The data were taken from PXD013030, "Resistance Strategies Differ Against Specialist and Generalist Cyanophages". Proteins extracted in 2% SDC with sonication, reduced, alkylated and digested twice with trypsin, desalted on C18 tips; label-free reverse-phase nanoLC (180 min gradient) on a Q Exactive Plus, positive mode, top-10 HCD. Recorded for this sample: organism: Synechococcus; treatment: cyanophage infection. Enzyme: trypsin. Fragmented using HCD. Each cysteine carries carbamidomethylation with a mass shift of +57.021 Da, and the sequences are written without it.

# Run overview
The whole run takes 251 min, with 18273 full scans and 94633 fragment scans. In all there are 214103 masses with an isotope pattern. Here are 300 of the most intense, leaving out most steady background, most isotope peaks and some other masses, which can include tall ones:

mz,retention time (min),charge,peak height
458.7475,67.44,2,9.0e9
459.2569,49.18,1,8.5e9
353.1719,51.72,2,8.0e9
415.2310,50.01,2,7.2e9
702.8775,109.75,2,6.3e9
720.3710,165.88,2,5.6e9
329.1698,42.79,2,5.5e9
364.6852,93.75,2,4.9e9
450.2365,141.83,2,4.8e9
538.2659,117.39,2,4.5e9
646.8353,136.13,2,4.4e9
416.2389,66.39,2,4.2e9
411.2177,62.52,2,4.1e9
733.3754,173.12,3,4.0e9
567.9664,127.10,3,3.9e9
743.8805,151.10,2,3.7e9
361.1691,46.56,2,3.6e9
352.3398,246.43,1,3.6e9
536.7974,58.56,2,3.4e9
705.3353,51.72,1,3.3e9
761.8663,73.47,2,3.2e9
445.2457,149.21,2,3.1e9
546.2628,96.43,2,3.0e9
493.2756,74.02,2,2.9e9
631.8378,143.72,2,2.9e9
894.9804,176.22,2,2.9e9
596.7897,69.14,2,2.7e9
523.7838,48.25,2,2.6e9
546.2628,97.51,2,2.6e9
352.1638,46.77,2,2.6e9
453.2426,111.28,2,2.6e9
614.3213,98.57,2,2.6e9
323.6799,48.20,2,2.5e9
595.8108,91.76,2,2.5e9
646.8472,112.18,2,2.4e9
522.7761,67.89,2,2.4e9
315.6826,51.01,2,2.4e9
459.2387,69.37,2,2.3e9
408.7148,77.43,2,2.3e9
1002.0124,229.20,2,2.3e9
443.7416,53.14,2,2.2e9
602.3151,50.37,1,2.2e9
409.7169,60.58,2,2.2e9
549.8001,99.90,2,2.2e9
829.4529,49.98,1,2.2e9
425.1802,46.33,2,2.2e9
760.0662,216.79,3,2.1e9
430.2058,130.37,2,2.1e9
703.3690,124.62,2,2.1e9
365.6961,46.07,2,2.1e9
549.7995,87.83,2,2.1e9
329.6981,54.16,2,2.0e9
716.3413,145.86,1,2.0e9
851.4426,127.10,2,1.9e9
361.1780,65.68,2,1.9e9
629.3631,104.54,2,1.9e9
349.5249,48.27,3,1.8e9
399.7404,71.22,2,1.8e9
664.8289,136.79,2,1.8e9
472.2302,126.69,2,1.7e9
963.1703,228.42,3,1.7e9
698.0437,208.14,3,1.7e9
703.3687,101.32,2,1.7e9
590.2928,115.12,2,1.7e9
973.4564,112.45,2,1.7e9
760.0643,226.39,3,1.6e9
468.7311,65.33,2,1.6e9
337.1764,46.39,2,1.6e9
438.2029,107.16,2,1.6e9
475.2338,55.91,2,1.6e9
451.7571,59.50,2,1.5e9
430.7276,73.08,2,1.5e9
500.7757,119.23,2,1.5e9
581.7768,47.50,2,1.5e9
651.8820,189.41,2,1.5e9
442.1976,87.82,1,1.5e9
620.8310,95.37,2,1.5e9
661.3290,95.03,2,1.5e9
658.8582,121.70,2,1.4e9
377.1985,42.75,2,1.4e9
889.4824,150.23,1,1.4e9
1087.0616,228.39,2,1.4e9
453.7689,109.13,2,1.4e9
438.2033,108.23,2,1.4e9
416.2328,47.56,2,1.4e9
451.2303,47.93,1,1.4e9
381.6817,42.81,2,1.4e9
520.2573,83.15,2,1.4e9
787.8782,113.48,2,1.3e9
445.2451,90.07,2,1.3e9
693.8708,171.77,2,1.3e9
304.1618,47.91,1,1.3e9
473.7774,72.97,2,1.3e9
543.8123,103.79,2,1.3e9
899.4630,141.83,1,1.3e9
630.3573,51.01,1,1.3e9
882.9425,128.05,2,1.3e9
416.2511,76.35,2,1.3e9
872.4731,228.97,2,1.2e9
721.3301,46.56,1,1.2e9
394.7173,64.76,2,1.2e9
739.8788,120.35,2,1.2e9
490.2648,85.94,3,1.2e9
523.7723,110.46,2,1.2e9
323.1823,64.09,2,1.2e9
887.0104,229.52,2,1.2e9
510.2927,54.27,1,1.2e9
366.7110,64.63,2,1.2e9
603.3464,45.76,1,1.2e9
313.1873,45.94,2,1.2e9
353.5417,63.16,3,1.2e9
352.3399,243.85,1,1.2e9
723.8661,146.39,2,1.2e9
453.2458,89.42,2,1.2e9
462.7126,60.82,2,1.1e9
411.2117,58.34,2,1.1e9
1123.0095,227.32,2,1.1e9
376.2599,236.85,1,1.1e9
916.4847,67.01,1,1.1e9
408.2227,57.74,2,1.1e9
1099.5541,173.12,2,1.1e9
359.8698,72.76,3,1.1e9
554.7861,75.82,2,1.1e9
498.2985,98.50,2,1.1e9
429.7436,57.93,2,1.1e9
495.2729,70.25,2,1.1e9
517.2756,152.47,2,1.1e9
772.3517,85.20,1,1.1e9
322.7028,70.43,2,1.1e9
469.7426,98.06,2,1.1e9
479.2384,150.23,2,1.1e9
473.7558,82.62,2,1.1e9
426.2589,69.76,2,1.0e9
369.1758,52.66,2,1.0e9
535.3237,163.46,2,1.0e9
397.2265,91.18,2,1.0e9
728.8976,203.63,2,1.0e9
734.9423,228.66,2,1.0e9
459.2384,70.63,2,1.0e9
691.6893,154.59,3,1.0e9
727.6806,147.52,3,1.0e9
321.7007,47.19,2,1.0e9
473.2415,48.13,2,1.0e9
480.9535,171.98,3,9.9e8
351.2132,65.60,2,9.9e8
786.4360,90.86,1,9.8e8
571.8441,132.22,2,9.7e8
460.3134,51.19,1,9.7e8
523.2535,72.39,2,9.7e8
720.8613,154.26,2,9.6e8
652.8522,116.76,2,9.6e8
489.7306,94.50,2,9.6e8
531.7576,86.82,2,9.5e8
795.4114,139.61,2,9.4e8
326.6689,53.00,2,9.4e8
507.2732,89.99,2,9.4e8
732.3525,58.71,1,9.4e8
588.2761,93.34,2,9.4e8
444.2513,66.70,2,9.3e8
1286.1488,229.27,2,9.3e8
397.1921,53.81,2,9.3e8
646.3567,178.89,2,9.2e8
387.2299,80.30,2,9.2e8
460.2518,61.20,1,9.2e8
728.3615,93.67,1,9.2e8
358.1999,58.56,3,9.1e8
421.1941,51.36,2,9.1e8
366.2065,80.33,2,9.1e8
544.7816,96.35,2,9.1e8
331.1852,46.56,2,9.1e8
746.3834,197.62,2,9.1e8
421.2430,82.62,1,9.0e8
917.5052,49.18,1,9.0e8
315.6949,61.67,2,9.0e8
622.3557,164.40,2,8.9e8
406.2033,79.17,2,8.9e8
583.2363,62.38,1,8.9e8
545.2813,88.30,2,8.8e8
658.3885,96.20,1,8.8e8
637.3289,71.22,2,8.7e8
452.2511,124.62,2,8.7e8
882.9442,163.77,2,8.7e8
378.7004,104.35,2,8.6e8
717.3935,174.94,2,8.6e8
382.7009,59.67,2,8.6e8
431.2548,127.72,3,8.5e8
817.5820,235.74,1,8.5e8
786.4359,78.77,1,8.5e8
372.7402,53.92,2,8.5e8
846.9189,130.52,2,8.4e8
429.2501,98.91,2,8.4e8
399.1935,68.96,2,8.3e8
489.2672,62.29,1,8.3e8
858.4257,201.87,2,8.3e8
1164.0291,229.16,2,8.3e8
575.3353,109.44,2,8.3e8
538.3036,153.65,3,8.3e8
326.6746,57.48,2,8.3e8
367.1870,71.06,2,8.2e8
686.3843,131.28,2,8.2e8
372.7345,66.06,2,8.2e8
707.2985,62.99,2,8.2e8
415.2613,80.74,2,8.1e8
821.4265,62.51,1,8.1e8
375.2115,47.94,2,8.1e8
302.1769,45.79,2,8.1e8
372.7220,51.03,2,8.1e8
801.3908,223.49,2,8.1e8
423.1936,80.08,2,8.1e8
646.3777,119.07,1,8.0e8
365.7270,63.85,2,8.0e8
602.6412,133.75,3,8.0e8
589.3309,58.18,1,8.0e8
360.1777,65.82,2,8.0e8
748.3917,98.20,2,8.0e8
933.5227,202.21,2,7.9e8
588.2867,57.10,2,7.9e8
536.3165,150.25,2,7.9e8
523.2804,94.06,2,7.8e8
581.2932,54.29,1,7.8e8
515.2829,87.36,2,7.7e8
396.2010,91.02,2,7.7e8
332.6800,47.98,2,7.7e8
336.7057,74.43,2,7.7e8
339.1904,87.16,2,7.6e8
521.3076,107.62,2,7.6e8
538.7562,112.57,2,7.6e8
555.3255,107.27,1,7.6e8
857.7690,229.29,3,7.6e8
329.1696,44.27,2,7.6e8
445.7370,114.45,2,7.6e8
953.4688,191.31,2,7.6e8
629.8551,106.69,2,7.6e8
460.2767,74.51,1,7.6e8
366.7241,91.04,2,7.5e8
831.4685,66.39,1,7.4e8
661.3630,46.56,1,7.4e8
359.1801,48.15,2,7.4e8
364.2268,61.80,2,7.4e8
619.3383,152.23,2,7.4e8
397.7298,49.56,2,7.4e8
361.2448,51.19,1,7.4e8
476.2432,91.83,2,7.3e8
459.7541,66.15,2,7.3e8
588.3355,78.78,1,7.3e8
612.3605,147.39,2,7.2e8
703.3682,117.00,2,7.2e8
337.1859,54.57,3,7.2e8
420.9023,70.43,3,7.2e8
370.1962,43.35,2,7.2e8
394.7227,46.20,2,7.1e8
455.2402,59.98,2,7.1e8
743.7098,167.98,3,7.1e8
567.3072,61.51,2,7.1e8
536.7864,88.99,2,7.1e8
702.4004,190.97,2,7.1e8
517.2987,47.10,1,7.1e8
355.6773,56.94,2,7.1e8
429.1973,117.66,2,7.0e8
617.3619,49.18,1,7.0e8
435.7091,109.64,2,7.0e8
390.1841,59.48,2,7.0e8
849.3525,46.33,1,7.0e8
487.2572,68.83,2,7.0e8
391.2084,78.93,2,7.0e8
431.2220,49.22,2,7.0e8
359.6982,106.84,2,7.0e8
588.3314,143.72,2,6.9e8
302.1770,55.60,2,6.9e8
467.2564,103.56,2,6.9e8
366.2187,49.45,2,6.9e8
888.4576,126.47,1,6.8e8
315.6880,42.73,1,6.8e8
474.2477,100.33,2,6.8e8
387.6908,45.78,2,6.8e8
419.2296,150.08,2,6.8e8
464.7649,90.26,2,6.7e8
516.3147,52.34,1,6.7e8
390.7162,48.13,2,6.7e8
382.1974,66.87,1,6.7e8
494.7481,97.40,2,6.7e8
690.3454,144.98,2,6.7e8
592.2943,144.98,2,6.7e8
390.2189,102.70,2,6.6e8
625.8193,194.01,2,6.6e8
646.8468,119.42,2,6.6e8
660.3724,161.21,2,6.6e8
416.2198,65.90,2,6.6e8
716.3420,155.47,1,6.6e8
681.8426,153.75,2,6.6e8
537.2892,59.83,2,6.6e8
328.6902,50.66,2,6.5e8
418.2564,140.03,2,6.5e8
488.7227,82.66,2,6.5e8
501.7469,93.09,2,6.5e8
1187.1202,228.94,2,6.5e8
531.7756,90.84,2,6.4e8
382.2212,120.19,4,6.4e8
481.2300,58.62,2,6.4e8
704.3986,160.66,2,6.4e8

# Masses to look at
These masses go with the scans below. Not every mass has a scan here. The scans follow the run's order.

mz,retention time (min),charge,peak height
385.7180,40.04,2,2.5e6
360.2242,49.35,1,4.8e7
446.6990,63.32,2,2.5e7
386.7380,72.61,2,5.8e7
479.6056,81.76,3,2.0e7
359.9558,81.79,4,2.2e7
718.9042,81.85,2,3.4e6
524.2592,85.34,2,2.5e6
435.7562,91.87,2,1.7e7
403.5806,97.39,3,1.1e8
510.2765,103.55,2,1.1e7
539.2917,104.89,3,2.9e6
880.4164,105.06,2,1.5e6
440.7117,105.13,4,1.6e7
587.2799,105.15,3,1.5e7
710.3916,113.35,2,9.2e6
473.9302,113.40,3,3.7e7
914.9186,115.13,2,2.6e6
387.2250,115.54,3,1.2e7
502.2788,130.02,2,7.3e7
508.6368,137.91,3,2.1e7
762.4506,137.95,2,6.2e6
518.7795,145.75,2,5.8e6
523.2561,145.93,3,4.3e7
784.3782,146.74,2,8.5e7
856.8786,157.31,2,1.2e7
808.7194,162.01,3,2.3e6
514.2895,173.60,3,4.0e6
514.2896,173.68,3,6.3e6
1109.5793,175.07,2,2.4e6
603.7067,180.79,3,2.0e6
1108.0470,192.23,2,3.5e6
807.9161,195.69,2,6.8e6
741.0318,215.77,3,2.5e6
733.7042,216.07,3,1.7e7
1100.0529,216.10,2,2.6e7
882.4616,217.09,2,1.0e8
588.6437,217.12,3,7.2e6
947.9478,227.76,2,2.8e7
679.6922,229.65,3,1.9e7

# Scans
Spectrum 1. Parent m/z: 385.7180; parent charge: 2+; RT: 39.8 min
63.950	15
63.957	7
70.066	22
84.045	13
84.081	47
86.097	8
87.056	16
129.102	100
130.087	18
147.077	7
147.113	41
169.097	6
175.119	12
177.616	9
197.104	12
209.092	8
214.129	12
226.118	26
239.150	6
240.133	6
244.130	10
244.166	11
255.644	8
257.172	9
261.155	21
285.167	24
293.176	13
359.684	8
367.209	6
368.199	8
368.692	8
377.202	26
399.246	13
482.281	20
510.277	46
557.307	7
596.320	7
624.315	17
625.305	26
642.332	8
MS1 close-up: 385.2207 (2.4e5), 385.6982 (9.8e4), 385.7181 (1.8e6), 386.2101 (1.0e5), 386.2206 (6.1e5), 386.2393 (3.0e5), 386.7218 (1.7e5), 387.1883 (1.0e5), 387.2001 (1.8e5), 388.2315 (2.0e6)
Annotated peaks: 147.113 y1 | 261.155 y2 | 557.307 y5 | 214.129 b2 | 285.167 b3 | 510.277 b5 | 255.644 b5^2 | 624.315 b6 | 129.102 y1-H2O | 130.087 y1-NH3 | 244.130 y2-NH3 | 197.104 b2-NH3 | 257.172 a3 | 482.281 a5 | 377.202 precursor-NH3^2 | 70.066 immonium P | 84.045 immonium Q-NH3 | 84.081 immonium K-NH3 | 87.056 immonium N
First choice: GRAPQNK, high, 85%

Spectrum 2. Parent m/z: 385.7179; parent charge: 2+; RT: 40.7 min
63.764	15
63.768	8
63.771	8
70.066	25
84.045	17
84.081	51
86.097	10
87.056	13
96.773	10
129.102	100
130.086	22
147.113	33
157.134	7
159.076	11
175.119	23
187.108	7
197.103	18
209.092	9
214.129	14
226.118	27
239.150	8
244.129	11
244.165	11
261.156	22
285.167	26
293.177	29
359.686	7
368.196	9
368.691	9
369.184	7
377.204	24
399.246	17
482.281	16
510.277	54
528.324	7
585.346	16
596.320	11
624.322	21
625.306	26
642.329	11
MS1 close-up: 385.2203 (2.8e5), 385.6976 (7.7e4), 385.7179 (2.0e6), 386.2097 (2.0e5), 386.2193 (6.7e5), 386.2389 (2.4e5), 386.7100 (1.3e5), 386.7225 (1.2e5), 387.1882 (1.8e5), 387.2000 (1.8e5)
The same precursor as scan 1. Recurring here: that scan's b2, b3, b5, b6, y1 and y2.
Annotated peaks: 147.113 y1 | 261.156 y2 | 214.129 b2 | 285.167 b3 | 510.277 b5 | 624.322 b6 | 129.102 y1-H2O | 130.086 y1-NH3 | 244.129 y2-NH3 | 197.103 b2-NH3 | 482.281 a5 | 377.204 precursor-NH3^2 | 70.066 immonium P | 84.045 immonium Q-NH3 | 84.081 immonium K-NH3 | 87.056 immonium N
First choice: GRAPQNK, high, 90%

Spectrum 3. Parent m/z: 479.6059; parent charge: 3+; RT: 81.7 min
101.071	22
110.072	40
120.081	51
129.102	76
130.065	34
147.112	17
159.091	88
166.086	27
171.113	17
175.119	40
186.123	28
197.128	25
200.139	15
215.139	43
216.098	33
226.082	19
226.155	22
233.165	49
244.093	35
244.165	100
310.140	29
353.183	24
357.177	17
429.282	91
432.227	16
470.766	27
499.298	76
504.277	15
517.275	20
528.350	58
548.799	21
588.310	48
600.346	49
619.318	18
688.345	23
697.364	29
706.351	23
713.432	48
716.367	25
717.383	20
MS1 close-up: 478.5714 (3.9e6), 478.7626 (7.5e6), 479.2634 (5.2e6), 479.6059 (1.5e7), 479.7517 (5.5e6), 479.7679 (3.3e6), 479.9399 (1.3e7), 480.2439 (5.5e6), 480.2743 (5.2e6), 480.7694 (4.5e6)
Annotated peaks: 147.112 y1 | 244.165 y2 | 429.282 y4 | 528.350 y5 | 548.799 y10^2 | 129.102 y1-H2O | 226.155 y2-H2O | 619.318 b6-NH3 | 706.351 b7-NH3 | 353.183 b7-H2O^2 | 101.071 a1 | 200.139 a2 | 110.072 immonium H | 159.091 immonium W
First choice: QVIHGTSWVGKPK, high, 90%

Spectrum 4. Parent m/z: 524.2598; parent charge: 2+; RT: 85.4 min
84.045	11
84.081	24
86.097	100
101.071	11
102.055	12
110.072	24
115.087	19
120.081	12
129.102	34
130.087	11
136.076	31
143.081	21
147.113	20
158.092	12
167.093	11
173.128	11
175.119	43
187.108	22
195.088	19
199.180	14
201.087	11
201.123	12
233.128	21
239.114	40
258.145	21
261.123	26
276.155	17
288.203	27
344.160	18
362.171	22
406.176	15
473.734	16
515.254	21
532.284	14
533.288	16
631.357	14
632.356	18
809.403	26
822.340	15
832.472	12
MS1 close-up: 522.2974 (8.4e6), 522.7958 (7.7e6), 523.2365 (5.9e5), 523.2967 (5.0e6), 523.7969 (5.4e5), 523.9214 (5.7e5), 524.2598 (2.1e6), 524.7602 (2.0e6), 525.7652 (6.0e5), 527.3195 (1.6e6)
Annotated peaks: 147.113 y1 | 276.155 y2 | 809.403 y7 | 473.734 y8^2 | 239.114 b2 | 129.102 y1-H2O | 130.087 y1-NH3 | 258.145 y2-H2O | 515.254 precursor-H2O^2 | 84.045 immonium E-H2O | 84.081 immonium K-NH3 | 86.097 immonium L/I | 102.055 immonium E | 110.072 immonium H | 120.081 immonium F
First choice: THGFTLDEK, very high, 98%

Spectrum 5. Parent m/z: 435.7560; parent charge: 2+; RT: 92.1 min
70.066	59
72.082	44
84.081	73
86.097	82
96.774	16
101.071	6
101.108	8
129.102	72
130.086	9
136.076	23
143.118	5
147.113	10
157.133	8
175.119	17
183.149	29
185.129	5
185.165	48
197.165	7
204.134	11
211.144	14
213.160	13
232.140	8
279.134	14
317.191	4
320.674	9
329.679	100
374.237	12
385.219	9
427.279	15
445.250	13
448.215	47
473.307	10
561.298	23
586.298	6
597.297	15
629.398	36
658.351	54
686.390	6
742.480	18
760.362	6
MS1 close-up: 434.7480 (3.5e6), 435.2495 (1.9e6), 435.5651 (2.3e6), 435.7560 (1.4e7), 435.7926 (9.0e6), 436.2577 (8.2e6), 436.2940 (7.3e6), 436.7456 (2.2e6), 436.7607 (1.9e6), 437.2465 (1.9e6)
Annotated peaks: 175.119 y1 | 232.140 y2 | 448.215 y4 | 561.298 y5 | 658.351 y6 | 329.679 y6^2 | 213.160 b2 | 320.674 y6-H2O^2 | 185.165 a2 | 183.149 int(PL-CO) | 211.144 int(PL) | 70.066 immonium P | 72.082 immonium V | 86.097 immonium L/I
First choice: LVPLSEGR, high, 85%

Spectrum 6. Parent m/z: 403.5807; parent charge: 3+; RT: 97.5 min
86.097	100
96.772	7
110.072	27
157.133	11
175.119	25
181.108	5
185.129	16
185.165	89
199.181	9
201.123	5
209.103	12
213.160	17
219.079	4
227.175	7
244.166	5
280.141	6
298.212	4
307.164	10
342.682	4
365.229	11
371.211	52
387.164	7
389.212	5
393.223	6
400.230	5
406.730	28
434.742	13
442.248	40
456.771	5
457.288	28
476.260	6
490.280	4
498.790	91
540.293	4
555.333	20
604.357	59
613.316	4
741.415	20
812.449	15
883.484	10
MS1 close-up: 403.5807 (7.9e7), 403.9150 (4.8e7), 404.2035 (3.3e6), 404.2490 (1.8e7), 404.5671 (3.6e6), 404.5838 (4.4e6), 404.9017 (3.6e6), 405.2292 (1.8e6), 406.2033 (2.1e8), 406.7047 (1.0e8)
Annotated peaks: 244.166 y2 | 457.288 y4 | 604.357 y5 | 741.415 y6 | 371.211 y6^2 | 812.449 y7 | 406.730 y7^2 | 883.484 y8 | 442.248 y8^2 | 498.790 y9^2 | 555.333 y10^2 | 213.160 b2 | 490.280 y9-NH3^2 | 185.165 a2 | 157.133 int(LA-CO) | 181.108 int(AH-CO) | 185.129 int(LA) | 199.181 int(LL-CO) | 209.103 int(AH) | 227.175 int(LL) | 280.141 int(AAH) | 298.212 int(LLA) | 393.223 int(LAAH) | 86.097 immonium L/I | 110.072 immonium H
First choice: VLLAAHFGRPK, moderate, 65%; else VILAAHFGRPK, very low, 35%

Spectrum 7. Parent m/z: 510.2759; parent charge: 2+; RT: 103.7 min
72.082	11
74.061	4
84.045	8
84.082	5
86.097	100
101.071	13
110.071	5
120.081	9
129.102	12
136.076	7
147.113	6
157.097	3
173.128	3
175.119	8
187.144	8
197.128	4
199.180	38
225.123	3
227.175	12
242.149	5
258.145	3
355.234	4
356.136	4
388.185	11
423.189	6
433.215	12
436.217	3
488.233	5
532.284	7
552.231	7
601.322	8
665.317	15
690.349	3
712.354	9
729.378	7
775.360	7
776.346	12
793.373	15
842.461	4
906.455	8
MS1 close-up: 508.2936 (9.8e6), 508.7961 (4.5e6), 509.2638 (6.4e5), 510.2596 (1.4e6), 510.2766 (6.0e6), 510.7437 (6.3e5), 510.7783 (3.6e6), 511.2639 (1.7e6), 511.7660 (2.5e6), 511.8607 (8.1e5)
Annotated peaks: 147.113 y1 | 423.189 y3 | 552.231 y4 | 665.317 y5 | 793.373 y6 | 906.455 y7 | 227.175 b2 | 355.234 b3 | 129.102 y1-H2O | 258.145 y2-H2O | 488.233 y4-CH4SO | 601.322 y5-CH4SO | 729.378 y6-CH4SO | 775.360 y6-H2O | 776.346 y6-NH3 | 388.185 y6-H2O^2 | 842.461 y7-CH4SO | 199.180 a2 | 242.149 int(LQ) | 84.045 immonium E-H2O | 84.082 immonium K-NH3 | 86.097 immonium L/I | 101.071 immonium Q
First choice: ILQLEM(+15.99)EK, very high, 99%

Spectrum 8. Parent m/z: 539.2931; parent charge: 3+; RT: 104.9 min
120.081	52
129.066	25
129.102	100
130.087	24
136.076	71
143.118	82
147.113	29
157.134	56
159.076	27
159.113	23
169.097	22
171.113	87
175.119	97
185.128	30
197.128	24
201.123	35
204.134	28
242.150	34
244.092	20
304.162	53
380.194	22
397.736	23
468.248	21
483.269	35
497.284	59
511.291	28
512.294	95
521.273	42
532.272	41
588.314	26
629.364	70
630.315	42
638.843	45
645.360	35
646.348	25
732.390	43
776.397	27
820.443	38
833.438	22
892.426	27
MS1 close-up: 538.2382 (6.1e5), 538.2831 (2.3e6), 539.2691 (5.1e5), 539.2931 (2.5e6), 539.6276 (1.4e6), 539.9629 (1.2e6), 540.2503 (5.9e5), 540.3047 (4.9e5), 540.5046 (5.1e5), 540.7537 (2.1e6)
Annotated peaks: 147.113 y1 | 204.134 y2 | 159.113 y3^2 | 629.364 y7 | 776.397 y8 | 512.294 b5 | 129.102 y1-H2O | 130.087 y1-NH3
First choice: RLGANIGSAM(+15.99)GPTGLGK, high, 85%

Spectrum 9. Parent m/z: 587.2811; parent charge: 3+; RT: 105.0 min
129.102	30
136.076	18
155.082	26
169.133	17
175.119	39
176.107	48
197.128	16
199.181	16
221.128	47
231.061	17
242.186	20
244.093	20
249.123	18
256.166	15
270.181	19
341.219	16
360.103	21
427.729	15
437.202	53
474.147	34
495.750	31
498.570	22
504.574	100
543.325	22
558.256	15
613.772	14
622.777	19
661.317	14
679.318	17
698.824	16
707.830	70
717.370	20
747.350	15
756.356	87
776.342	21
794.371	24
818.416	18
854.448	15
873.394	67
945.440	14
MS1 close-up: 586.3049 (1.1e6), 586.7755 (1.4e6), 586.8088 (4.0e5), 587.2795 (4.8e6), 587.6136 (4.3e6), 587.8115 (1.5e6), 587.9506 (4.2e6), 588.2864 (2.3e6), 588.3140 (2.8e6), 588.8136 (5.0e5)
Annotated peaks: 175.119 y1 | 717.370 y5 | 818.416 y6 | 558.256 y8^2 | 622.777 y9^2 | 679.318 y10^2 | 707.830 y11^2 | 756.356 y12^2 | 504.574 y12^3 | 249.123 b2 | 613.772 y9-H2O^2 | 698.824 y11-H2O^2 | 747.350 y12-H2O^2 | 221.128 a2 | 136.076 immonium Y
First choice: FTPGIECHTHEYIR, very high, 99%

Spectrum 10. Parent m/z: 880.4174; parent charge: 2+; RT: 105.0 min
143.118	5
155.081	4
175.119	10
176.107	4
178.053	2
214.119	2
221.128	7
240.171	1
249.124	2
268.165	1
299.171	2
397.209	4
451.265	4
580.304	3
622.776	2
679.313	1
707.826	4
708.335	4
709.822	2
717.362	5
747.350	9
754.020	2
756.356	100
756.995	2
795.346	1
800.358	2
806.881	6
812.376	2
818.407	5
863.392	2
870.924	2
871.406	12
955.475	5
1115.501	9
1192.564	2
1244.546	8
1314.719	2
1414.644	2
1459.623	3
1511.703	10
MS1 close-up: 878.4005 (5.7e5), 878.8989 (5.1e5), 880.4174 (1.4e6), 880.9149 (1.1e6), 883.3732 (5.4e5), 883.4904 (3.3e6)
The same neutral mass as scan 9, in a different charge state and at about the same time. The peaks in common include scan 9's b2, y1, y5, y6, y9^2, y10^2, y11^2 and y12^2.
Annotated peaks: 175.119 y1 | 451.265 y3 | 580.304 y4 | 717.362 y5 | 818.407 y6 | 955.475 y7 | 1115.501 y8 | 1244.546 y9 | 622.776 y9^2 | 679.313 y10^2 | 1414.644 y11 | 707.826 y11^2 | 1511.703 y12 | 756.356 y12^2 | 806.881 y13^2 | 249.124 b2 | 747.350 y12-H2O^2 | 221.128 a2 | 871.406 precursor-H2O^2 | 155.081 int(PG) | 268.165 int(PGI) | 397.209 int(PGIE)
First choice: FTPGIECHTHEYIR, very high, 99%

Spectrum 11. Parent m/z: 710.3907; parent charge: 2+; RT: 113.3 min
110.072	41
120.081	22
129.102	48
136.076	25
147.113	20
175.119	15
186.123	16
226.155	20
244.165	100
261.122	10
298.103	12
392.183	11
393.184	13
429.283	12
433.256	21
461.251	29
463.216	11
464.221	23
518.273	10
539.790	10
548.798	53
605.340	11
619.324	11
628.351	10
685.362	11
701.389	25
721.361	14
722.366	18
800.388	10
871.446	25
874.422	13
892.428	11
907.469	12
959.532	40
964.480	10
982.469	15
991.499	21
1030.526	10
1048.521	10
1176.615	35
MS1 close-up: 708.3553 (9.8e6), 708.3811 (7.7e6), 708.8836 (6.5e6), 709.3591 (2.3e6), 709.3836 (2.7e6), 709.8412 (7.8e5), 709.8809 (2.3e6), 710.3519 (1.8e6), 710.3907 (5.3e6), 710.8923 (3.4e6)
Relative to scan 3, the neutral mass is about 17.03 Da lighter. Recurring here: scan 3's y1, y2, y4 and y10^2.
Annotated peaks: 147.113 y1 | 244.165 y2 | 429.283 y4 | 959.532 y9 | 548.798 y10^2 | 605.340 y11^2 | 461.251 b4 | 518.273 b5 | 619.324 b6 | 892.428 b8 | 991.499 b9 | 1048.521 b10 | 1176.615 b11 | 129.102 y1-H2O | 226.155 y2-H2O | 539.790 y10-H2O^2 | 874.422 b8-H2O | 433.256 a4 | 701.389 precursor-H2O^2 | 186.123 int(GK) | 110.072 immonium H
First choice: (-17.03)-QVIHGTSWVGKPK, very high, 99%

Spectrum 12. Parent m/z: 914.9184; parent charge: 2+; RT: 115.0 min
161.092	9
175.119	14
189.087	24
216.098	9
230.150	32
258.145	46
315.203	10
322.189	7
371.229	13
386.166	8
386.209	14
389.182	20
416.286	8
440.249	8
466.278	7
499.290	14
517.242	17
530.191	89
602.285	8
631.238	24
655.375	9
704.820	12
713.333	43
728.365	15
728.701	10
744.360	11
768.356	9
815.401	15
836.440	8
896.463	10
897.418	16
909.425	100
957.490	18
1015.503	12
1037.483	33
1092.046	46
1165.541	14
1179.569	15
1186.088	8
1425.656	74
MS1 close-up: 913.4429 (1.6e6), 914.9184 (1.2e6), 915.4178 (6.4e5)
Annotated peaks: 175.119 y1 | 322.189 y2 | 909.425 y8 | 1037.483 y9 | 1165.541 y10 | 1425.656 y12 | 713.333 y12^2 | 189.087 b2 | 704.820 y12-NH3^2 | 768.356 y13-H2O^2 | 386.166 b4-H2O | 161.092 a2 | 216.098 int(SQ) | 389.182 int(QPY) | 517.242 int(QPYQ)
First choice: TSSQPYQQPSCGSVFR, high, 90%

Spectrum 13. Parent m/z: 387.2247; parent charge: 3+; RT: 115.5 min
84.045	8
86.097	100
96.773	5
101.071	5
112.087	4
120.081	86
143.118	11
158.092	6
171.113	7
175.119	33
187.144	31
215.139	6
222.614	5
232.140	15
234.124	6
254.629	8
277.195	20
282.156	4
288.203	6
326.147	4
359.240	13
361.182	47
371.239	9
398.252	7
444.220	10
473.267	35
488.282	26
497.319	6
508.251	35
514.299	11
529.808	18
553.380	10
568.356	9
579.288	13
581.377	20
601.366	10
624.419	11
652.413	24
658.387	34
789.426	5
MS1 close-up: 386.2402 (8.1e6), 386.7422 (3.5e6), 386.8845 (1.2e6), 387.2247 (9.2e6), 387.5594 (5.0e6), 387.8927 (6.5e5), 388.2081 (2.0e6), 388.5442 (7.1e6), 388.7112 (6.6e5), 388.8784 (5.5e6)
Annotated peaks: 175.119 y1 | 361.182 y3 | 508.251 y4 | 254.629 y4^2 | 579.288 y5 | 789.426 y7 | 371.239 b3 | 581.377 b5 | 652.413 b6 | 158.092 y1-NH3 | 553.380 a5 | 624.419 a6 | 86.097 immonium L/I | 112.087 immonium R-NH3 | 120.081 immonium F
First choice: R(+14.02)TVPLAFADR, high, 85%

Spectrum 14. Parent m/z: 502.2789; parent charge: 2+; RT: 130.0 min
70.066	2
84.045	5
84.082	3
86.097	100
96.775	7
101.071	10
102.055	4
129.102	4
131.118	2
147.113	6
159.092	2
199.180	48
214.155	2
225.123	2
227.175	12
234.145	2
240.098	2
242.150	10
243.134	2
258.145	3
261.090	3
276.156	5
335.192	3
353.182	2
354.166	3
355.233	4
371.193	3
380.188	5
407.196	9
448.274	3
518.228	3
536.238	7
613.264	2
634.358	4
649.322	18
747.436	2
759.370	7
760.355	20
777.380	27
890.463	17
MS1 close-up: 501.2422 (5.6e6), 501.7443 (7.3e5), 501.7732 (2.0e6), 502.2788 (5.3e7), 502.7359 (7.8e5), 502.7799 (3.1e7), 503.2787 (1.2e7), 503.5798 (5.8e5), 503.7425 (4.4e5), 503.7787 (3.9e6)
Compared with scan 7, the neutral mass is about 15.99 Da lighter. Recurring here: scan 7's b2, b3 and y1. Moved by the same mass: scan 7's y3 to 407.196, y4 to 536.238, y5 to 649.322, y6 to 777.380, y7 to 890.463.
Annotated peaks: 147.113 y1 | 276.156 y2 | 407.196 y3 | 536.238 y4 | 649.322 y5 | 777.380 y6 | 890.463 y7 | 227.175 b2 | 355.233 b3 | 129.102 y1-H2O | 258.145 y2-H2O | 518.228 y4-H2O | 759.370 y6-H2O | 760.355 y6-NH3 | 380.188 y6-H2O^2 | 199.180 a2 | 214.155 int(LQ-CO) | 225.123 int(LE-H2O) | 242.150 int(LQ) | 243.134 int(LE) | 261.090 int(EM) | 353.182 int(QLE-H2O) | 371.193 int(QLE) | 84.045 immonium E-H2O | 84.082 immonium K-NH3 | 86.097 immonium L/I | 101.071 immonium Q | 102.055 immonium E
First choice: ILQLEMEK, moderate, 80%; else LIQLEMEK, very low, 20%

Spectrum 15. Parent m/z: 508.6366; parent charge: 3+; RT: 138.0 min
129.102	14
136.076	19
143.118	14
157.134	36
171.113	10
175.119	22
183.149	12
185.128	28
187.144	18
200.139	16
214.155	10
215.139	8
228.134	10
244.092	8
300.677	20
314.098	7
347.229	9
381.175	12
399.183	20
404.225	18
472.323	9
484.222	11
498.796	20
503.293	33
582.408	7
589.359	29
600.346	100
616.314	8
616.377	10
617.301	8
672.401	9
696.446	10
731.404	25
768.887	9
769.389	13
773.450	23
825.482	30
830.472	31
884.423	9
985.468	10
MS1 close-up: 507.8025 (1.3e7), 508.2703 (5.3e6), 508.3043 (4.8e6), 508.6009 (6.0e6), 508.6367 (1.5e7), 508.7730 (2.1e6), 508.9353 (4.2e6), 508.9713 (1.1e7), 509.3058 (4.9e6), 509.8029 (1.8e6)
Annotated peaks: 175.119 y1 | 503.293 y5 | 600.346 y6 | 300.677 y6^2 | 696.446 b7 | 825.482 b8 | 228.134 int(AVG)
First choice: KLAVGINEVPSGLAR, high, 90%

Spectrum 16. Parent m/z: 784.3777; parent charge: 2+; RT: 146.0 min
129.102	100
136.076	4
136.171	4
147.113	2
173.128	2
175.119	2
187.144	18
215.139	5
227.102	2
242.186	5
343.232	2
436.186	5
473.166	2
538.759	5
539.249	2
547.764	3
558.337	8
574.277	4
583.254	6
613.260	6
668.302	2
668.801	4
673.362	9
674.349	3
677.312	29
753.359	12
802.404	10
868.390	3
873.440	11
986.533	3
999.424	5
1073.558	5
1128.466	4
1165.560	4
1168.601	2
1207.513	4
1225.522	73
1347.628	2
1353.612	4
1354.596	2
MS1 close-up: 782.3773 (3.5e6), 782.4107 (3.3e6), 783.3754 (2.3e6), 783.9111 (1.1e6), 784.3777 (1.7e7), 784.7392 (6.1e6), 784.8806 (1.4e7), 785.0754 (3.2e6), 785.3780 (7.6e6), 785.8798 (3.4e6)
Annotated peaks: 147.113 y1 | 436.186 y3 | 583.254 y4 | 753.359 y6 | 868.390 y7 | 999.424 y8 | 1128.466 y9 | 1225.522 y10 | 613.260 y10^2 | 1353.612 y11 | 677.312 y11^2 | 215.139 b2 | 343.232 b3 | 129.102 y1-H2O | 1207.513 y10-H2O | 668.302 y11-H2O^2 | 668.801 y11-NH3^2 | 187.144 a2 | 227.102 int(PE) | 242.186 int(LK) | 473.166 int(PEMD)
First choice: TLKPEMDGLFCEK, very high, 99%

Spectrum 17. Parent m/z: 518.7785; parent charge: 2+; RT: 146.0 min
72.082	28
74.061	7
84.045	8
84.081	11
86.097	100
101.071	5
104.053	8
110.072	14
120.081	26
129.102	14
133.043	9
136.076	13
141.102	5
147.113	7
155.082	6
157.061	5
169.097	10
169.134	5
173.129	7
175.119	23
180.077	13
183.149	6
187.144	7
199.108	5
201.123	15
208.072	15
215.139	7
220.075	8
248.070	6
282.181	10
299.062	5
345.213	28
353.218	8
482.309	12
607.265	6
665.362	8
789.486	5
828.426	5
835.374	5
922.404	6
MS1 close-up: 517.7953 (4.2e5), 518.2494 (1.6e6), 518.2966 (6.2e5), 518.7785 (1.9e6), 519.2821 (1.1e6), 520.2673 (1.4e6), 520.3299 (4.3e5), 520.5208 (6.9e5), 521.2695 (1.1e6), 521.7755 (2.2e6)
Annotated peaks: 147.113 y1 | 345.213 y3 | 789.486 y7 | 248.070 b2 | 129.102 y1-H2O | 133.043 a1 | 220.075 a2 | 74.061 immonium T | 84.081 immonium K-NH3 | 86.097 immonium L/I | 120.081 immonium F
First choice: CSFALIPTK, very low, 25%

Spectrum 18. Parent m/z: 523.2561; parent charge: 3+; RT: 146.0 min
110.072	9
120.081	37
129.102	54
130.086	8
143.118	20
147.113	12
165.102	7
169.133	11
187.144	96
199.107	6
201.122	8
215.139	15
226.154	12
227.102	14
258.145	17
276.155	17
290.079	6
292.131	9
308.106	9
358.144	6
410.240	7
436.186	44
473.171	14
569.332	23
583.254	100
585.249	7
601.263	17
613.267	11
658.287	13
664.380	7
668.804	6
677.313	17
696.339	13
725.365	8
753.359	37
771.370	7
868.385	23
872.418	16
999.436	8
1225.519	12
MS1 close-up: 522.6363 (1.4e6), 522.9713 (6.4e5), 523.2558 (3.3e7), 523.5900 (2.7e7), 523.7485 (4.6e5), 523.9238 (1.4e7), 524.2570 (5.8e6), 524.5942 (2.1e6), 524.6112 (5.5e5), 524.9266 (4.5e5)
The same neutral mass as scan 16, in a different charge state and at about the same time. Shared peaks include scan 16's y3, y4, y6, y7, y8, y10, y10^2 and y11^2.
Annotated peaks: 147.113 y1 | 276.155 y2 | 436.186 y3 | 583.254 y4 | 292.131 y4^2 | 696.339 y5 | 753.359 y6 | 868.385 y7 | 999.436 y8 | 1225.519 y10 | 613.267 y10^2 | 677.313 y11^2 | 215.139 b2 | 569.332 b5 | 872.418 b8 | 129.102 y1-H2O | 130.086 y1-NH3 | 258.145 y2-H2O | 668.804 y11-NH3^2 | 187.144 a2 | 199.107 int(PE-CO) | 226.154 int(KP) | 227.102 int(PE) | 290.079 int(CE) | 308.106 int(FC) | 358.144 int(PEM) | 473.171 int(PEMD) | 120.081 immonium F
First choice: TLKPEMDGLFCEK, very high, 99%

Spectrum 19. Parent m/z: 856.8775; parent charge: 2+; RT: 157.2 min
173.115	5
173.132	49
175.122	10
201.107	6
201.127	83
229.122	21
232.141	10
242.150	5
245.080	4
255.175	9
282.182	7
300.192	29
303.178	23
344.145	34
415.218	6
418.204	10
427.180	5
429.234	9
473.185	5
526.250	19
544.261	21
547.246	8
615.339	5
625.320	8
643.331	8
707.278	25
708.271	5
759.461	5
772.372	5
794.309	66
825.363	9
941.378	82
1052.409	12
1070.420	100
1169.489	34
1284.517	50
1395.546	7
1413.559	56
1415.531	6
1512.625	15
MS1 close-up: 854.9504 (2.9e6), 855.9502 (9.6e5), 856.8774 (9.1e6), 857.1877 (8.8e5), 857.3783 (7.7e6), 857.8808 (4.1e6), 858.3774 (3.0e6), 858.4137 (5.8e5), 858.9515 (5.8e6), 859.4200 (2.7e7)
Annotated peaks: no ion series assigned
First choice: unidentified

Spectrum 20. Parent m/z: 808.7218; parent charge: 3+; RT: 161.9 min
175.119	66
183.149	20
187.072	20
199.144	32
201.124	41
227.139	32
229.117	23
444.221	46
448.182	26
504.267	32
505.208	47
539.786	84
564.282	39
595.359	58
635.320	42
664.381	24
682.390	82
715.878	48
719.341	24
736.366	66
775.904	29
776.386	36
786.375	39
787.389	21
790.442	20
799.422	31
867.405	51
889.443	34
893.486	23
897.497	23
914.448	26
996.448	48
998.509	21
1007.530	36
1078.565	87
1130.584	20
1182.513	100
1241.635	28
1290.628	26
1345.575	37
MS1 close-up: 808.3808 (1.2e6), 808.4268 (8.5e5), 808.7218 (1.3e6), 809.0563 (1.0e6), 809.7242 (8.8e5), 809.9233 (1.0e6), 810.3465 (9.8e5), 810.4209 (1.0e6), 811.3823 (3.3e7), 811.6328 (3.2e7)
Annotated peaks: 175.119 y1 | 595.359 b5 | 682.390 b6 | 893.486 b9 | 1007.530 b10 | 504.267 b10^2 | 1078.565 b11 | 539.786 b11^2 | 1241.635 b12 | 664.381 b6-H2O
First choice: RPD(+14.02)VISPGGNAYGEEM(+15.99)TATCLR, very low, 25%; else R(+14.02)PDVISPGGNAYGEEM(+15.99)TATCLR, very low, 15%

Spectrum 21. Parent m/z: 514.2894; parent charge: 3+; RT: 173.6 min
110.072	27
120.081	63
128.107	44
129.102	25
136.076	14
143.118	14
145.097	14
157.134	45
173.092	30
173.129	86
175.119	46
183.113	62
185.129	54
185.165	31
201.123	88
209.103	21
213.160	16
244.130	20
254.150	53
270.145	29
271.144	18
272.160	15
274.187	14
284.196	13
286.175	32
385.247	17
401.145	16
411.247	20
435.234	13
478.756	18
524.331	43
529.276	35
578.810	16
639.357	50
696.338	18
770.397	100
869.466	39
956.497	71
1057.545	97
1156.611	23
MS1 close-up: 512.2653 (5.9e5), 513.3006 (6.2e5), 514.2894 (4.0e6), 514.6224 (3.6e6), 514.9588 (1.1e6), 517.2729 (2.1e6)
Annotated peaks: 175.119 y1 | 274.187 y2 | 411.247 y3 | 524.331 y4 | 639.357 y5 | 770.397 y6 | 869.466 y7 | 435.234 y7^2 | 956.497 y8 | 478.756 y8^2 | 1156.611 y10 | 578.810 y10^2 | 201.123 b2 | 272.160 b3 | 385.247 b4 | 183.113 b2-H2O | 254.150 b3-H2O | 173.129 a2 | 145.097 int(TA-CO) | 157.134 int(AL-CO) | 173.092 int(TA) | 185.129 int(AL) | 286.175 int(TAL) | 110.072 immonium H
First choice: VTALLSSVMDLHVR, very high, 99%

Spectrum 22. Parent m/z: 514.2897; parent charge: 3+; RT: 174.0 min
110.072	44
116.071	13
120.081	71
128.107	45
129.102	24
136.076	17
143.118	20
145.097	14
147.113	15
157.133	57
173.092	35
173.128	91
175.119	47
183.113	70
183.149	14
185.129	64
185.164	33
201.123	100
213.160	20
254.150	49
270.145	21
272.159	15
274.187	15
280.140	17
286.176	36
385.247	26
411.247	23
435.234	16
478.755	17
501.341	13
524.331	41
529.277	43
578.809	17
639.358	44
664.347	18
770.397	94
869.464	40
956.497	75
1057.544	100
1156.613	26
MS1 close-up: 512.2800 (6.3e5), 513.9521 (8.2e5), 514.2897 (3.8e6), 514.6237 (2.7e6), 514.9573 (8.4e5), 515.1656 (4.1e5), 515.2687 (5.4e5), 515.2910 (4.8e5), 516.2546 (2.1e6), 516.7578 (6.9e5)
The same precursor as scan 21 and at about the same time. Recurring here: scan 21's y5, y6, y7, y7^2, y8, y8^2, y10 and y10^2.
Annotated peaks: 175.119 y1 | 274.187 y2 | 411.247 y3 | 524.331 y4 | 639.358 y5 | 770.397 y6 | 869.464 y7 | 435.234 y7^2 | 956.497 y8 | 478.755 y8^2 | 1156.613 y10 | 578.809 y10^2 | 201.123 b2 | 272.159 b3 | 385.247 b4 | 183.113 b2-H2O | 254.150 b3-H2O | 173.128 a2 | 145.097 int(TA-CO) | 157.133 int(AL-CO) | 173.092 int(TA) | 185.129 int(AL) | 286.176 int(TAL) | 110.072 immonium H
First choice: VTALLSSVMDLHVR, very high, 99%

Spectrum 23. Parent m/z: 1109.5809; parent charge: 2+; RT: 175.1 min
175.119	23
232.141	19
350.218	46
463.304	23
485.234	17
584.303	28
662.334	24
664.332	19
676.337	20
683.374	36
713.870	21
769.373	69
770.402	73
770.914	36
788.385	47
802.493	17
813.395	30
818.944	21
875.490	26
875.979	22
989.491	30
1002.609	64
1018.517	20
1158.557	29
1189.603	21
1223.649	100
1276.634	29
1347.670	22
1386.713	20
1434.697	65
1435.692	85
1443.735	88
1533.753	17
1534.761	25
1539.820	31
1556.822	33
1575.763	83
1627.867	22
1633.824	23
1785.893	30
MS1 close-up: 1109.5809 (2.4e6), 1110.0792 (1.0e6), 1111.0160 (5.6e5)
Annotated peaks: 175.119 y1 | 676.337 y7 | 813.395 y8 | 1223.649 y12 | 1386.713 y13 | 1443.735 y14 | 1556.822 y15 | 1627.867 y16 | 662.334 b6 | 770.402 y15-NH3^2
First choice: FLMQAAIGYPLTVHGTGGQTR, high, 90%

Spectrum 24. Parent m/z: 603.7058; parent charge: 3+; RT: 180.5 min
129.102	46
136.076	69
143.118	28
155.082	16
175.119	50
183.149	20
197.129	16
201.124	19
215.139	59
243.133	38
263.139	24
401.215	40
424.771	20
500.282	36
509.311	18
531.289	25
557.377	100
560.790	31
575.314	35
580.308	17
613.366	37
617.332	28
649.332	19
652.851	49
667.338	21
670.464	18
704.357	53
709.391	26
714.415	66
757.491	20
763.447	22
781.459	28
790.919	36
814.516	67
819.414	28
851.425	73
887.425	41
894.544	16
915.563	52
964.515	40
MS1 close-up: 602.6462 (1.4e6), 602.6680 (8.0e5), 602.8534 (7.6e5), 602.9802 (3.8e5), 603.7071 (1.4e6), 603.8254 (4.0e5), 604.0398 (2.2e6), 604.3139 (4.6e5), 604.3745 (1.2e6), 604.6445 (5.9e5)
Annotated peaks: 175.119 y1 | 557.377 y5 | 670.464 y6 | 757.491 y7 | 814.516 y8 | 915.563 y9 | 781.459 b8 | 894.544 b9 | 509.311 b5-NH3 | 763.447 b8-H2O
First choice: KIVANPGTITGSIGVILR, high, 90%

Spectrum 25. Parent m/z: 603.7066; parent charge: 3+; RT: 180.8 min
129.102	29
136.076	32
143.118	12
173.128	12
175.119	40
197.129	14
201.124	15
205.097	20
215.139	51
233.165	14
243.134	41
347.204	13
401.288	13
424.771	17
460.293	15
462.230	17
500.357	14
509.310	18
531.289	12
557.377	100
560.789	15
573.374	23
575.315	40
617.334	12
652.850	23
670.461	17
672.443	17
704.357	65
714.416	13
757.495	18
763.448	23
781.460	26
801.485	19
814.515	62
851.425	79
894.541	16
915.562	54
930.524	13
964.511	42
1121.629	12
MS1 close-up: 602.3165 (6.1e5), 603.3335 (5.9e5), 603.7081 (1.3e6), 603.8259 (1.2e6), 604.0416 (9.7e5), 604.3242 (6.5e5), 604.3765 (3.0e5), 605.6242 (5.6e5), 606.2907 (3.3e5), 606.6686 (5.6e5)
The same precursor as scan 24 and at about the same time. Recurring here: that scan's b8, b9, y1, y5, y6, y7, y8 and y9.
Annotated peaks: 175.119 y1 | 401.288 y3 | 500.357 y4 | 557.377 y5 | 670.461 y6 | 757.495 y7 | 814.515 y8 | 915.562 y9 | 781.460 b8 | 894.541 b9 | 509.310 b5-NH3 | 763.448 b8-H2O | 1121.629 b12-H2O
First choice: KIVANPGTITGSIGVILR, very high, 99%

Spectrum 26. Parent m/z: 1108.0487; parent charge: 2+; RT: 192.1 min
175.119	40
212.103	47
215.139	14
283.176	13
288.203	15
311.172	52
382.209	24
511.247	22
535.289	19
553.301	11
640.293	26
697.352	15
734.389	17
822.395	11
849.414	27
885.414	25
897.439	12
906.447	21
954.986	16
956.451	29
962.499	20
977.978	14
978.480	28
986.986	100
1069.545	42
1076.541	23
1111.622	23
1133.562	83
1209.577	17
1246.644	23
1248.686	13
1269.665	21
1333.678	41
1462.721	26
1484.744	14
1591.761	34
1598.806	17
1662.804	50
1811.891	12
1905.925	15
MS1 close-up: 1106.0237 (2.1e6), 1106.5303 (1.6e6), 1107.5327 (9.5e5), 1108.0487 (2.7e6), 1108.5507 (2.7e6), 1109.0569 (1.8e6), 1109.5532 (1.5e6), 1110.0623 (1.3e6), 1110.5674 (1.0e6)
Annotated peaks: 175.119 y1 | 288.203 y2 | 734.389 y6 | 849.414 y7 | 962.499 y8 | 1076.541 y9 | 1133.562 y10 | 1246.644 y11 | 1333.678 y12 | 1462.721 y13 | 1591.761 y14 | 1662.804 y15 | 986.986 y18^2 | 553.301 b5 | 1598.806 y15-CH4SO | 954.986 y18-CH4SO^2 | 977.978 y18-H2O^2 | 978.480 y18-NH3^2 | 535.289 b5-H2O | 215.139 a2 | 212.103 int(PN) | 311.172 int(PNV) | 382.209 int(PNVA) | 640.293 int(PNVAEE)
First choice: EIPNVAEESLGNLDEM(+15.99)GIIR, very high, 99%

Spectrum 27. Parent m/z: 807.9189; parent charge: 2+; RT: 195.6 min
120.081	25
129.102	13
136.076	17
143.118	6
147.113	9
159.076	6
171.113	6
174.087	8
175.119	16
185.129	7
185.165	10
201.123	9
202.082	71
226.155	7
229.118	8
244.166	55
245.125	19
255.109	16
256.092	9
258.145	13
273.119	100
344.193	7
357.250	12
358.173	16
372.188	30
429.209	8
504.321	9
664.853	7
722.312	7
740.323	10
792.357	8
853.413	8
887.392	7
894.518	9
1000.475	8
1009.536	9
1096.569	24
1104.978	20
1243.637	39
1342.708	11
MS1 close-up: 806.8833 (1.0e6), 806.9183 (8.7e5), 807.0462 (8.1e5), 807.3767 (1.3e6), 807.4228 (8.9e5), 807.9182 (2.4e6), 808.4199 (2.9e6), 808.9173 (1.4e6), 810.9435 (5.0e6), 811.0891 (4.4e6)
Annotated peaks: 147.113 y1 | 244.166 y2 | 357.250 y3 | 504.321 y4 | 1009.536 y9 | 1096.569 y10 | 1243.637 y11 | 1342.708 y12 | 202.082 b2 | 273.119 b3 | 372.188 b4 | 129.102 y1-H2O | 226.155 y2-H2O | 255.109 b3-H2O | 256.092 b3-NH3 | 174.087 a2 | 245.125 a3 | 344.193 a4 | 143.118 int(AV-CO) | 159.076 int(SA) | 171.113 int(AV) | 258.145 int(SAV) | 120.081 immonium F
First choice: NSAVFSDGSFVFIPK, high, 90%

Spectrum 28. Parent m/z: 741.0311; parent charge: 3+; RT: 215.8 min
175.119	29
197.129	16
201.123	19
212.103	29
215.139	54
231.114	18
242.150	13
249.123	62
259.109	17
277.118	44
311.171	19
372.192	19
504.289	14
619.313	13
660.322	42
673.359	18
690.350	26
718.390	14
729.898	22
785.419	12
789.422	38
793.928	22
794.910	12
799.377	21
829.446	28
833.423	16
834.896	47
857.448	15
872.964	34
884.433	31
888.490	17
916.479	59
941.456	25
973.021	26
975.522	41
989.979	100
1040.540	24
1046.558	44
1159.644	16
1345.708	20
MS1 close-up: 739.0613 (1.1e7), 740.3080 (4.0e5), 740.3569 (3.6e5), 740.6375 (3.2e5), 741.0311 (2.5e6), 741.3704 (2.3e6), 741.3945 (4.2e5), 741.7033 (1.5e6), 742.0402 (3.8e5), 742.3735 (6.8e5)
Annotated peaks: 175.119 y1 | 718.390 y6 | 833.423 y7 | 799.377 y14^2 | 834.896 y15^2 | 884.433 y16^2 | 941.456 y17^2 | 989.979 y18^2 | 660.322 y18^3 | 215.139 a2 | 311.171 int(PNV)
First choice: EIPNVAEESLGNLDEMGIIR plus a sodium ion in place of a proton (+21.982 Da), site not determined, low, 40%

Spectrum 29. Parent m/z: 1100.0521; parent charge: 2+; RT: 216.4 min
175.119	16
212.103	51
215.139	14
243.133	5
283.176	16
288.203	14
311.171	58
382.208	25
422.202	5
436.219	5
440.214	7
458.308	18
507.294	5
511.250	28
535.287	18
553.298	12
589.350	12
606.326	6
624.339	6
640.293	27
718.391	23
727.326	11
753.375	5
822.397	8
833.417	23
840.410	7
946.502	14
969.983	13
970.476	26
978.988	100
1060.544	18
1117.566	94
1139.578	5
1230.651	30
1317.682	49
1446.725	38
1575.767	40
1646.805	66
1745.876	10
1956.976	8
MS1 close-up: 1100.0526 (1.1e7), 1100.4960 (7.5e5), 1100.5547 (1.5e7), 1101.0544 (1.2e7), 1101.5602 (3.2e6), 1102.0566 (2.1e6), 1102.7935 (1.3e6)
Against scan 26, the neutral mass is about 15.99 Da lighter. Shared peaks include scan 26's b5, y1 and y2. Shifted by that mass: that scan's y6 to 718.391, y7 to 833.417, y8 to 946.502, y9 to 1060.544, y10 to 1117.566.
Annotated peaks: 175.119 y1 | 288.203 y2 | 458.308 y4 | 589.350 y5 | 718.391 y6 | 833.417 y7 | 946.502 y8 | 1060.544 y9 | 1117.566 y10 | 1230.651 y11 | 1317.682 y12 | 1446.725 y13 | 1575.767 y14 | 1646.805 y15 | 1745.876 y16 | 1956.976 y18 | 978.988 y18^2 | 243.133 b2 | 553.298 b5 | 624.339 b6 | 753.375 b7 | 969.983 y18-H2O^2 | 970.476 y18-NH3^2 | 436.219 b4-H2O | 535.287 b5-H2O | 606.326 b6-H2O | 215.139 a2 | 212.103 int(PN) | 311.171 int(PNV) | 382.208 int(PNVA) | 511.250 int(PNVAE) | 640.293 int(PNVAEE)
First choice: EIPNVAEESLGNLDEMGIIR, very high, 99%

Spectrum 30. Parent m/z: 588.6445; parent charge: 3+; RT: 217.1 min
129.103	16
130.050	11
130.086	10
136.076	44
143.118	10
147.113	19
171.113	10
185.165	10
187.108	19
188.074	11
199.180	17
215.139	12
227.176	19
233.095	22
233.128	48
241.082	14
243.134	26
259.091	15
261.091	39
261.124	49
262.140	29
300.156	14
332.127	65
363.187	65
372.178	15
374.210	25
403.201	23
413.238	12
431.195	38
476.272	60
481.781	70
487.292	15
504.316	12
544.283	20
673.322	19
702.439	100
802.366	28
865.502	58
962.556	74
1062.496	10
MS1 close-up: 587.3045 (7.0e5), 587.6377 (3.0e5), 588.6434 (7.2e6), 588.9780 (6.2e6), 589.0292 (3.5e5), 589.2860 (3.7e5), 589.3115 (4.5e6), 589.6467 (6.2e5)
Annotated peaks: 147.113 y1 | 262.140 y2 | 363.187 y3 | 476.272 y4 | 702.439 y6 | 865.502 y7 | 962.556 y8 | 481.781 y8^2 | 261.091 b2 | 332.127 b3 | 431.195 b4 | 544.283 b5 | 673.322 b6 | 802.366 b7 | 129.103 y1-H2O | 130.086 y1-NH3 | 233.095 a2 | 403.201 a4 | 143.118 int(AV-CO) | 171.113 int(AV) | 199.180 int(IL-CO) | 215.139 int(LT) | 227.176 int(IL) | 233.128 int(PY-CO) | 241.082 int(EE-H2O) | 243.134 int(LE) | 259.091 int(EE) | 261.124 int(PY) | 300.156 int(EAV) | 372.178 int(LEE) | 374.210 int(PYI) | 413.238 int(EAVL) | 487.292 int(PYIL) | 136.076 immonium Y
First choice: MEAVLEEPYILLTDK, very high, 99%

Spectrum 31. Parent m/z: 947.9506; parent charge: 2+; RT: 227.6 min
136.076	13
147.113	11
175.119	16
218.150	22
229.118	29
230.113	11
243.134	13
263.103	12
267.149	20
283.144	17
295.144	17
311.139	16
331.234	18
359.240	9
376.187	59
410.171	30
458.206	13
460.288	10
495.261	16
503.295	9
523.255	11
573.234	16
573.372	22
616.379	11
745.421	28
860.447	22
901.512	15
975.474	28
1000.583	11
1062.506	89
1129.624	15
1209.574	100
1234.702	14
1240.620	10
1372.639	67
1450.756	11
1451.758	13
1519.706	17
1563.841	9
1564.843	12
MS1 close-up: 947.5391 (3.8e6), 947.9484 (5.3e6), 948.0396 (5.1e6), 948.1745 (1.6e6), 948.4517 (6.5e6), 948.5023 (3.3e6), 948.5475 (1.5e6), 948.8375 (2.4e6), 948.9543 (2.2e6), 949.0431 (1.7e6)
Annotated peaks: 359.240 y3 | 460.288 y4 | 573.372 y5 | 745.421 y7 | 860.447 y8 | 975.474 y9 | 1062.506 y10 | 1209.574 y11 | 1372.639 y12 | 1519.706 y13 | 229.118 b2 | 376.187 b3 | 523.255 b4 | 495.261 a4 | 267.149 int(FF-CO) | 283.144 int(FY-CO) | 295.144 int(FF) | 311.139 int(FY) | 458.206 int(FFY) | 136.076 immonium Y
First choice: VEFFYFSDDGDLTGLR(+14.02), very low, 35%

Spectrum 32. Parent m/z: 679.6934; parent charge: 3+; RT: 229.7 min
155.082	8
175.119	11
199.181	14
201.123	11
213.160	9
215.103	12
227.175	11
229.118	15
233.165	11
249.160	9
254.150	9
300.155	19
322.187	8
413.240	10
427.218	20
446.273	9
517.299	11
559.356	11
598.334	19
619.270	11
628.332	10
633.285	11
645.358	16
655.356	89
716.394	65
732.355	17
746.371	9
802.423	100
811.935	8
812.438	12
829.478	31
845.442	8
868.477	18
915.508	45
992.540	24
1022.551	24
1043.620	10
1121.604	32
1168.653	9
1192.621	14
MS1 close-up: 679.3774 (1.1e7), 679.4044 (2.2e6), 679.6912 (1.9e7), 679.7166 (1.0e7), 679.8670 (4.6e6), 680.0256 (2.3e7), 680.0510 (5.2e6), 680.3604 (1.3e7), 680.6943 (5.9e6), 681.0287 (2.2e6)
Annotated peaks: 517.299 y4 | 645.358 y5 | 716.394 y6 | 829.478 y7 | 992.540 y8 | 1192.621 y10 | 215.103 b2 | 619.270 b6 | 732.355 b7 | 845.442 b8 | 628.332 y5-NH3
First choice: VDADAFLLAEYIAQQLEK, very high, 99%

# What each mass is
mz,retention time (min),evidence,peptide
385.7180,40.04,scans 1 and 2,GRAPQNK
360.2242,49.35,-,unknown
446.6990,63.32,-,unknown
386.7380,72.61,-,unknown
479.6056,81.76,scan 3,QVIHGTSWVGKPK
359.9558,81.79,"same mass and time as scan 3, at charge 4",QVIHGTSWVGKPK
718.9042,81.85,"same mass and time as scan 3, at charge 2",QVIHGTSWVGKPK
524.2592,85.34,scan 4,THGFTLDEK
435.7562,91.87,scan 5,LVPLSEGR
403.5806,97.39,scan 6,VLLAAHFGRPK (I or L uncertain)
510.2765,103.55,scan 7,ILQLEM(+15.99)EK
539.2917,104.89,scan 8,RLGANIGSAM(+15.99)GPTGLGK
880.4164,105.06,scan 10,FTPGIECHTHEYIR
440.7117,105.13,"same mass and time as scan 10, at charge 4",FTPGIECHTHEYIR
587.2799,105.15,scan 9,FTPGIECHTHEYIR
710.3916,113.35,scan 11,(-17.03)-QVIHGTSWVGKPK
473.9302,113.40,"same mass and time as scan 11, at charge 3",(-17.03)-QVIHGTSWVGKPK
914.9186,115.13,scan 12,TSSQPYQQPSCGSVFR
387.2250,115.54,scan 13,R(+14.02)TVPLAFADR
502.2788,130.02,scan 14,ILQLEMEK (I or L uncertain)
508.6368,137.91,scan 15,KLAVGINEVPSGLAR
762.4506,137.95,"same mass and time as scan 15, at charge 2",KLAVGINEVPSGLAR
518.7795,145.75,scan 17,CSFALIPTK (only a guess)
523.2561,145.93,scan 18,TLKPEMDGLFCEK
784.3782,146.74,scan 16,TLKPEMDGLFCEK
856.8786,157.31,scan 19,unknown
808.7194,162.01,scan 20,RPD(+14.02)VISPGGNAYGEEM(+15.99)TATCLR (only a guess)
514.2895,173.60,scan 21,VTALLSSVMDLHVR
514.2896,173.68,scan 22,VTALLSSVMDLHVR
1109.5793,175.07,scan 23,FLMQAAIGYPLTVHGTGGQTR
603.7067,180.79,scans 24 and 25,KIVANPGTITGSIGVILR
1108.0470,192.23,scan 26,EIPNVAEESLGNLDEM(+15.99)GIIR
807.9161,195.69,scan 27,NSAVFSDGSFVFIPK
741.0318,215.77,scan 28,EIPNVAEESLGNLDEMGIIR + a sodium ion in place of a proton (+21.982 Da) (site open) (only a guess)
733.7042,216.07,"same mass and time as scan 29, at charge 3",EIPNVAEESLGNLDEMGIIR
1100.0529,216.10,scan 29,EIPNVAEESLGNLDEMGIIR
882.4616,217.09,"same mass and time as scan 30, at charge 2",MEAVLEEPYILLTDK
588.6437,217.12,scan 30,MEAVLEEPYILLTDK
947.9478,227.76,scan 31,VEFFYFSDDGDLTGLR(+14.02) (only a guess)
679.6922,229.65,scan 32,VDADAFLLAEYIAQQLEK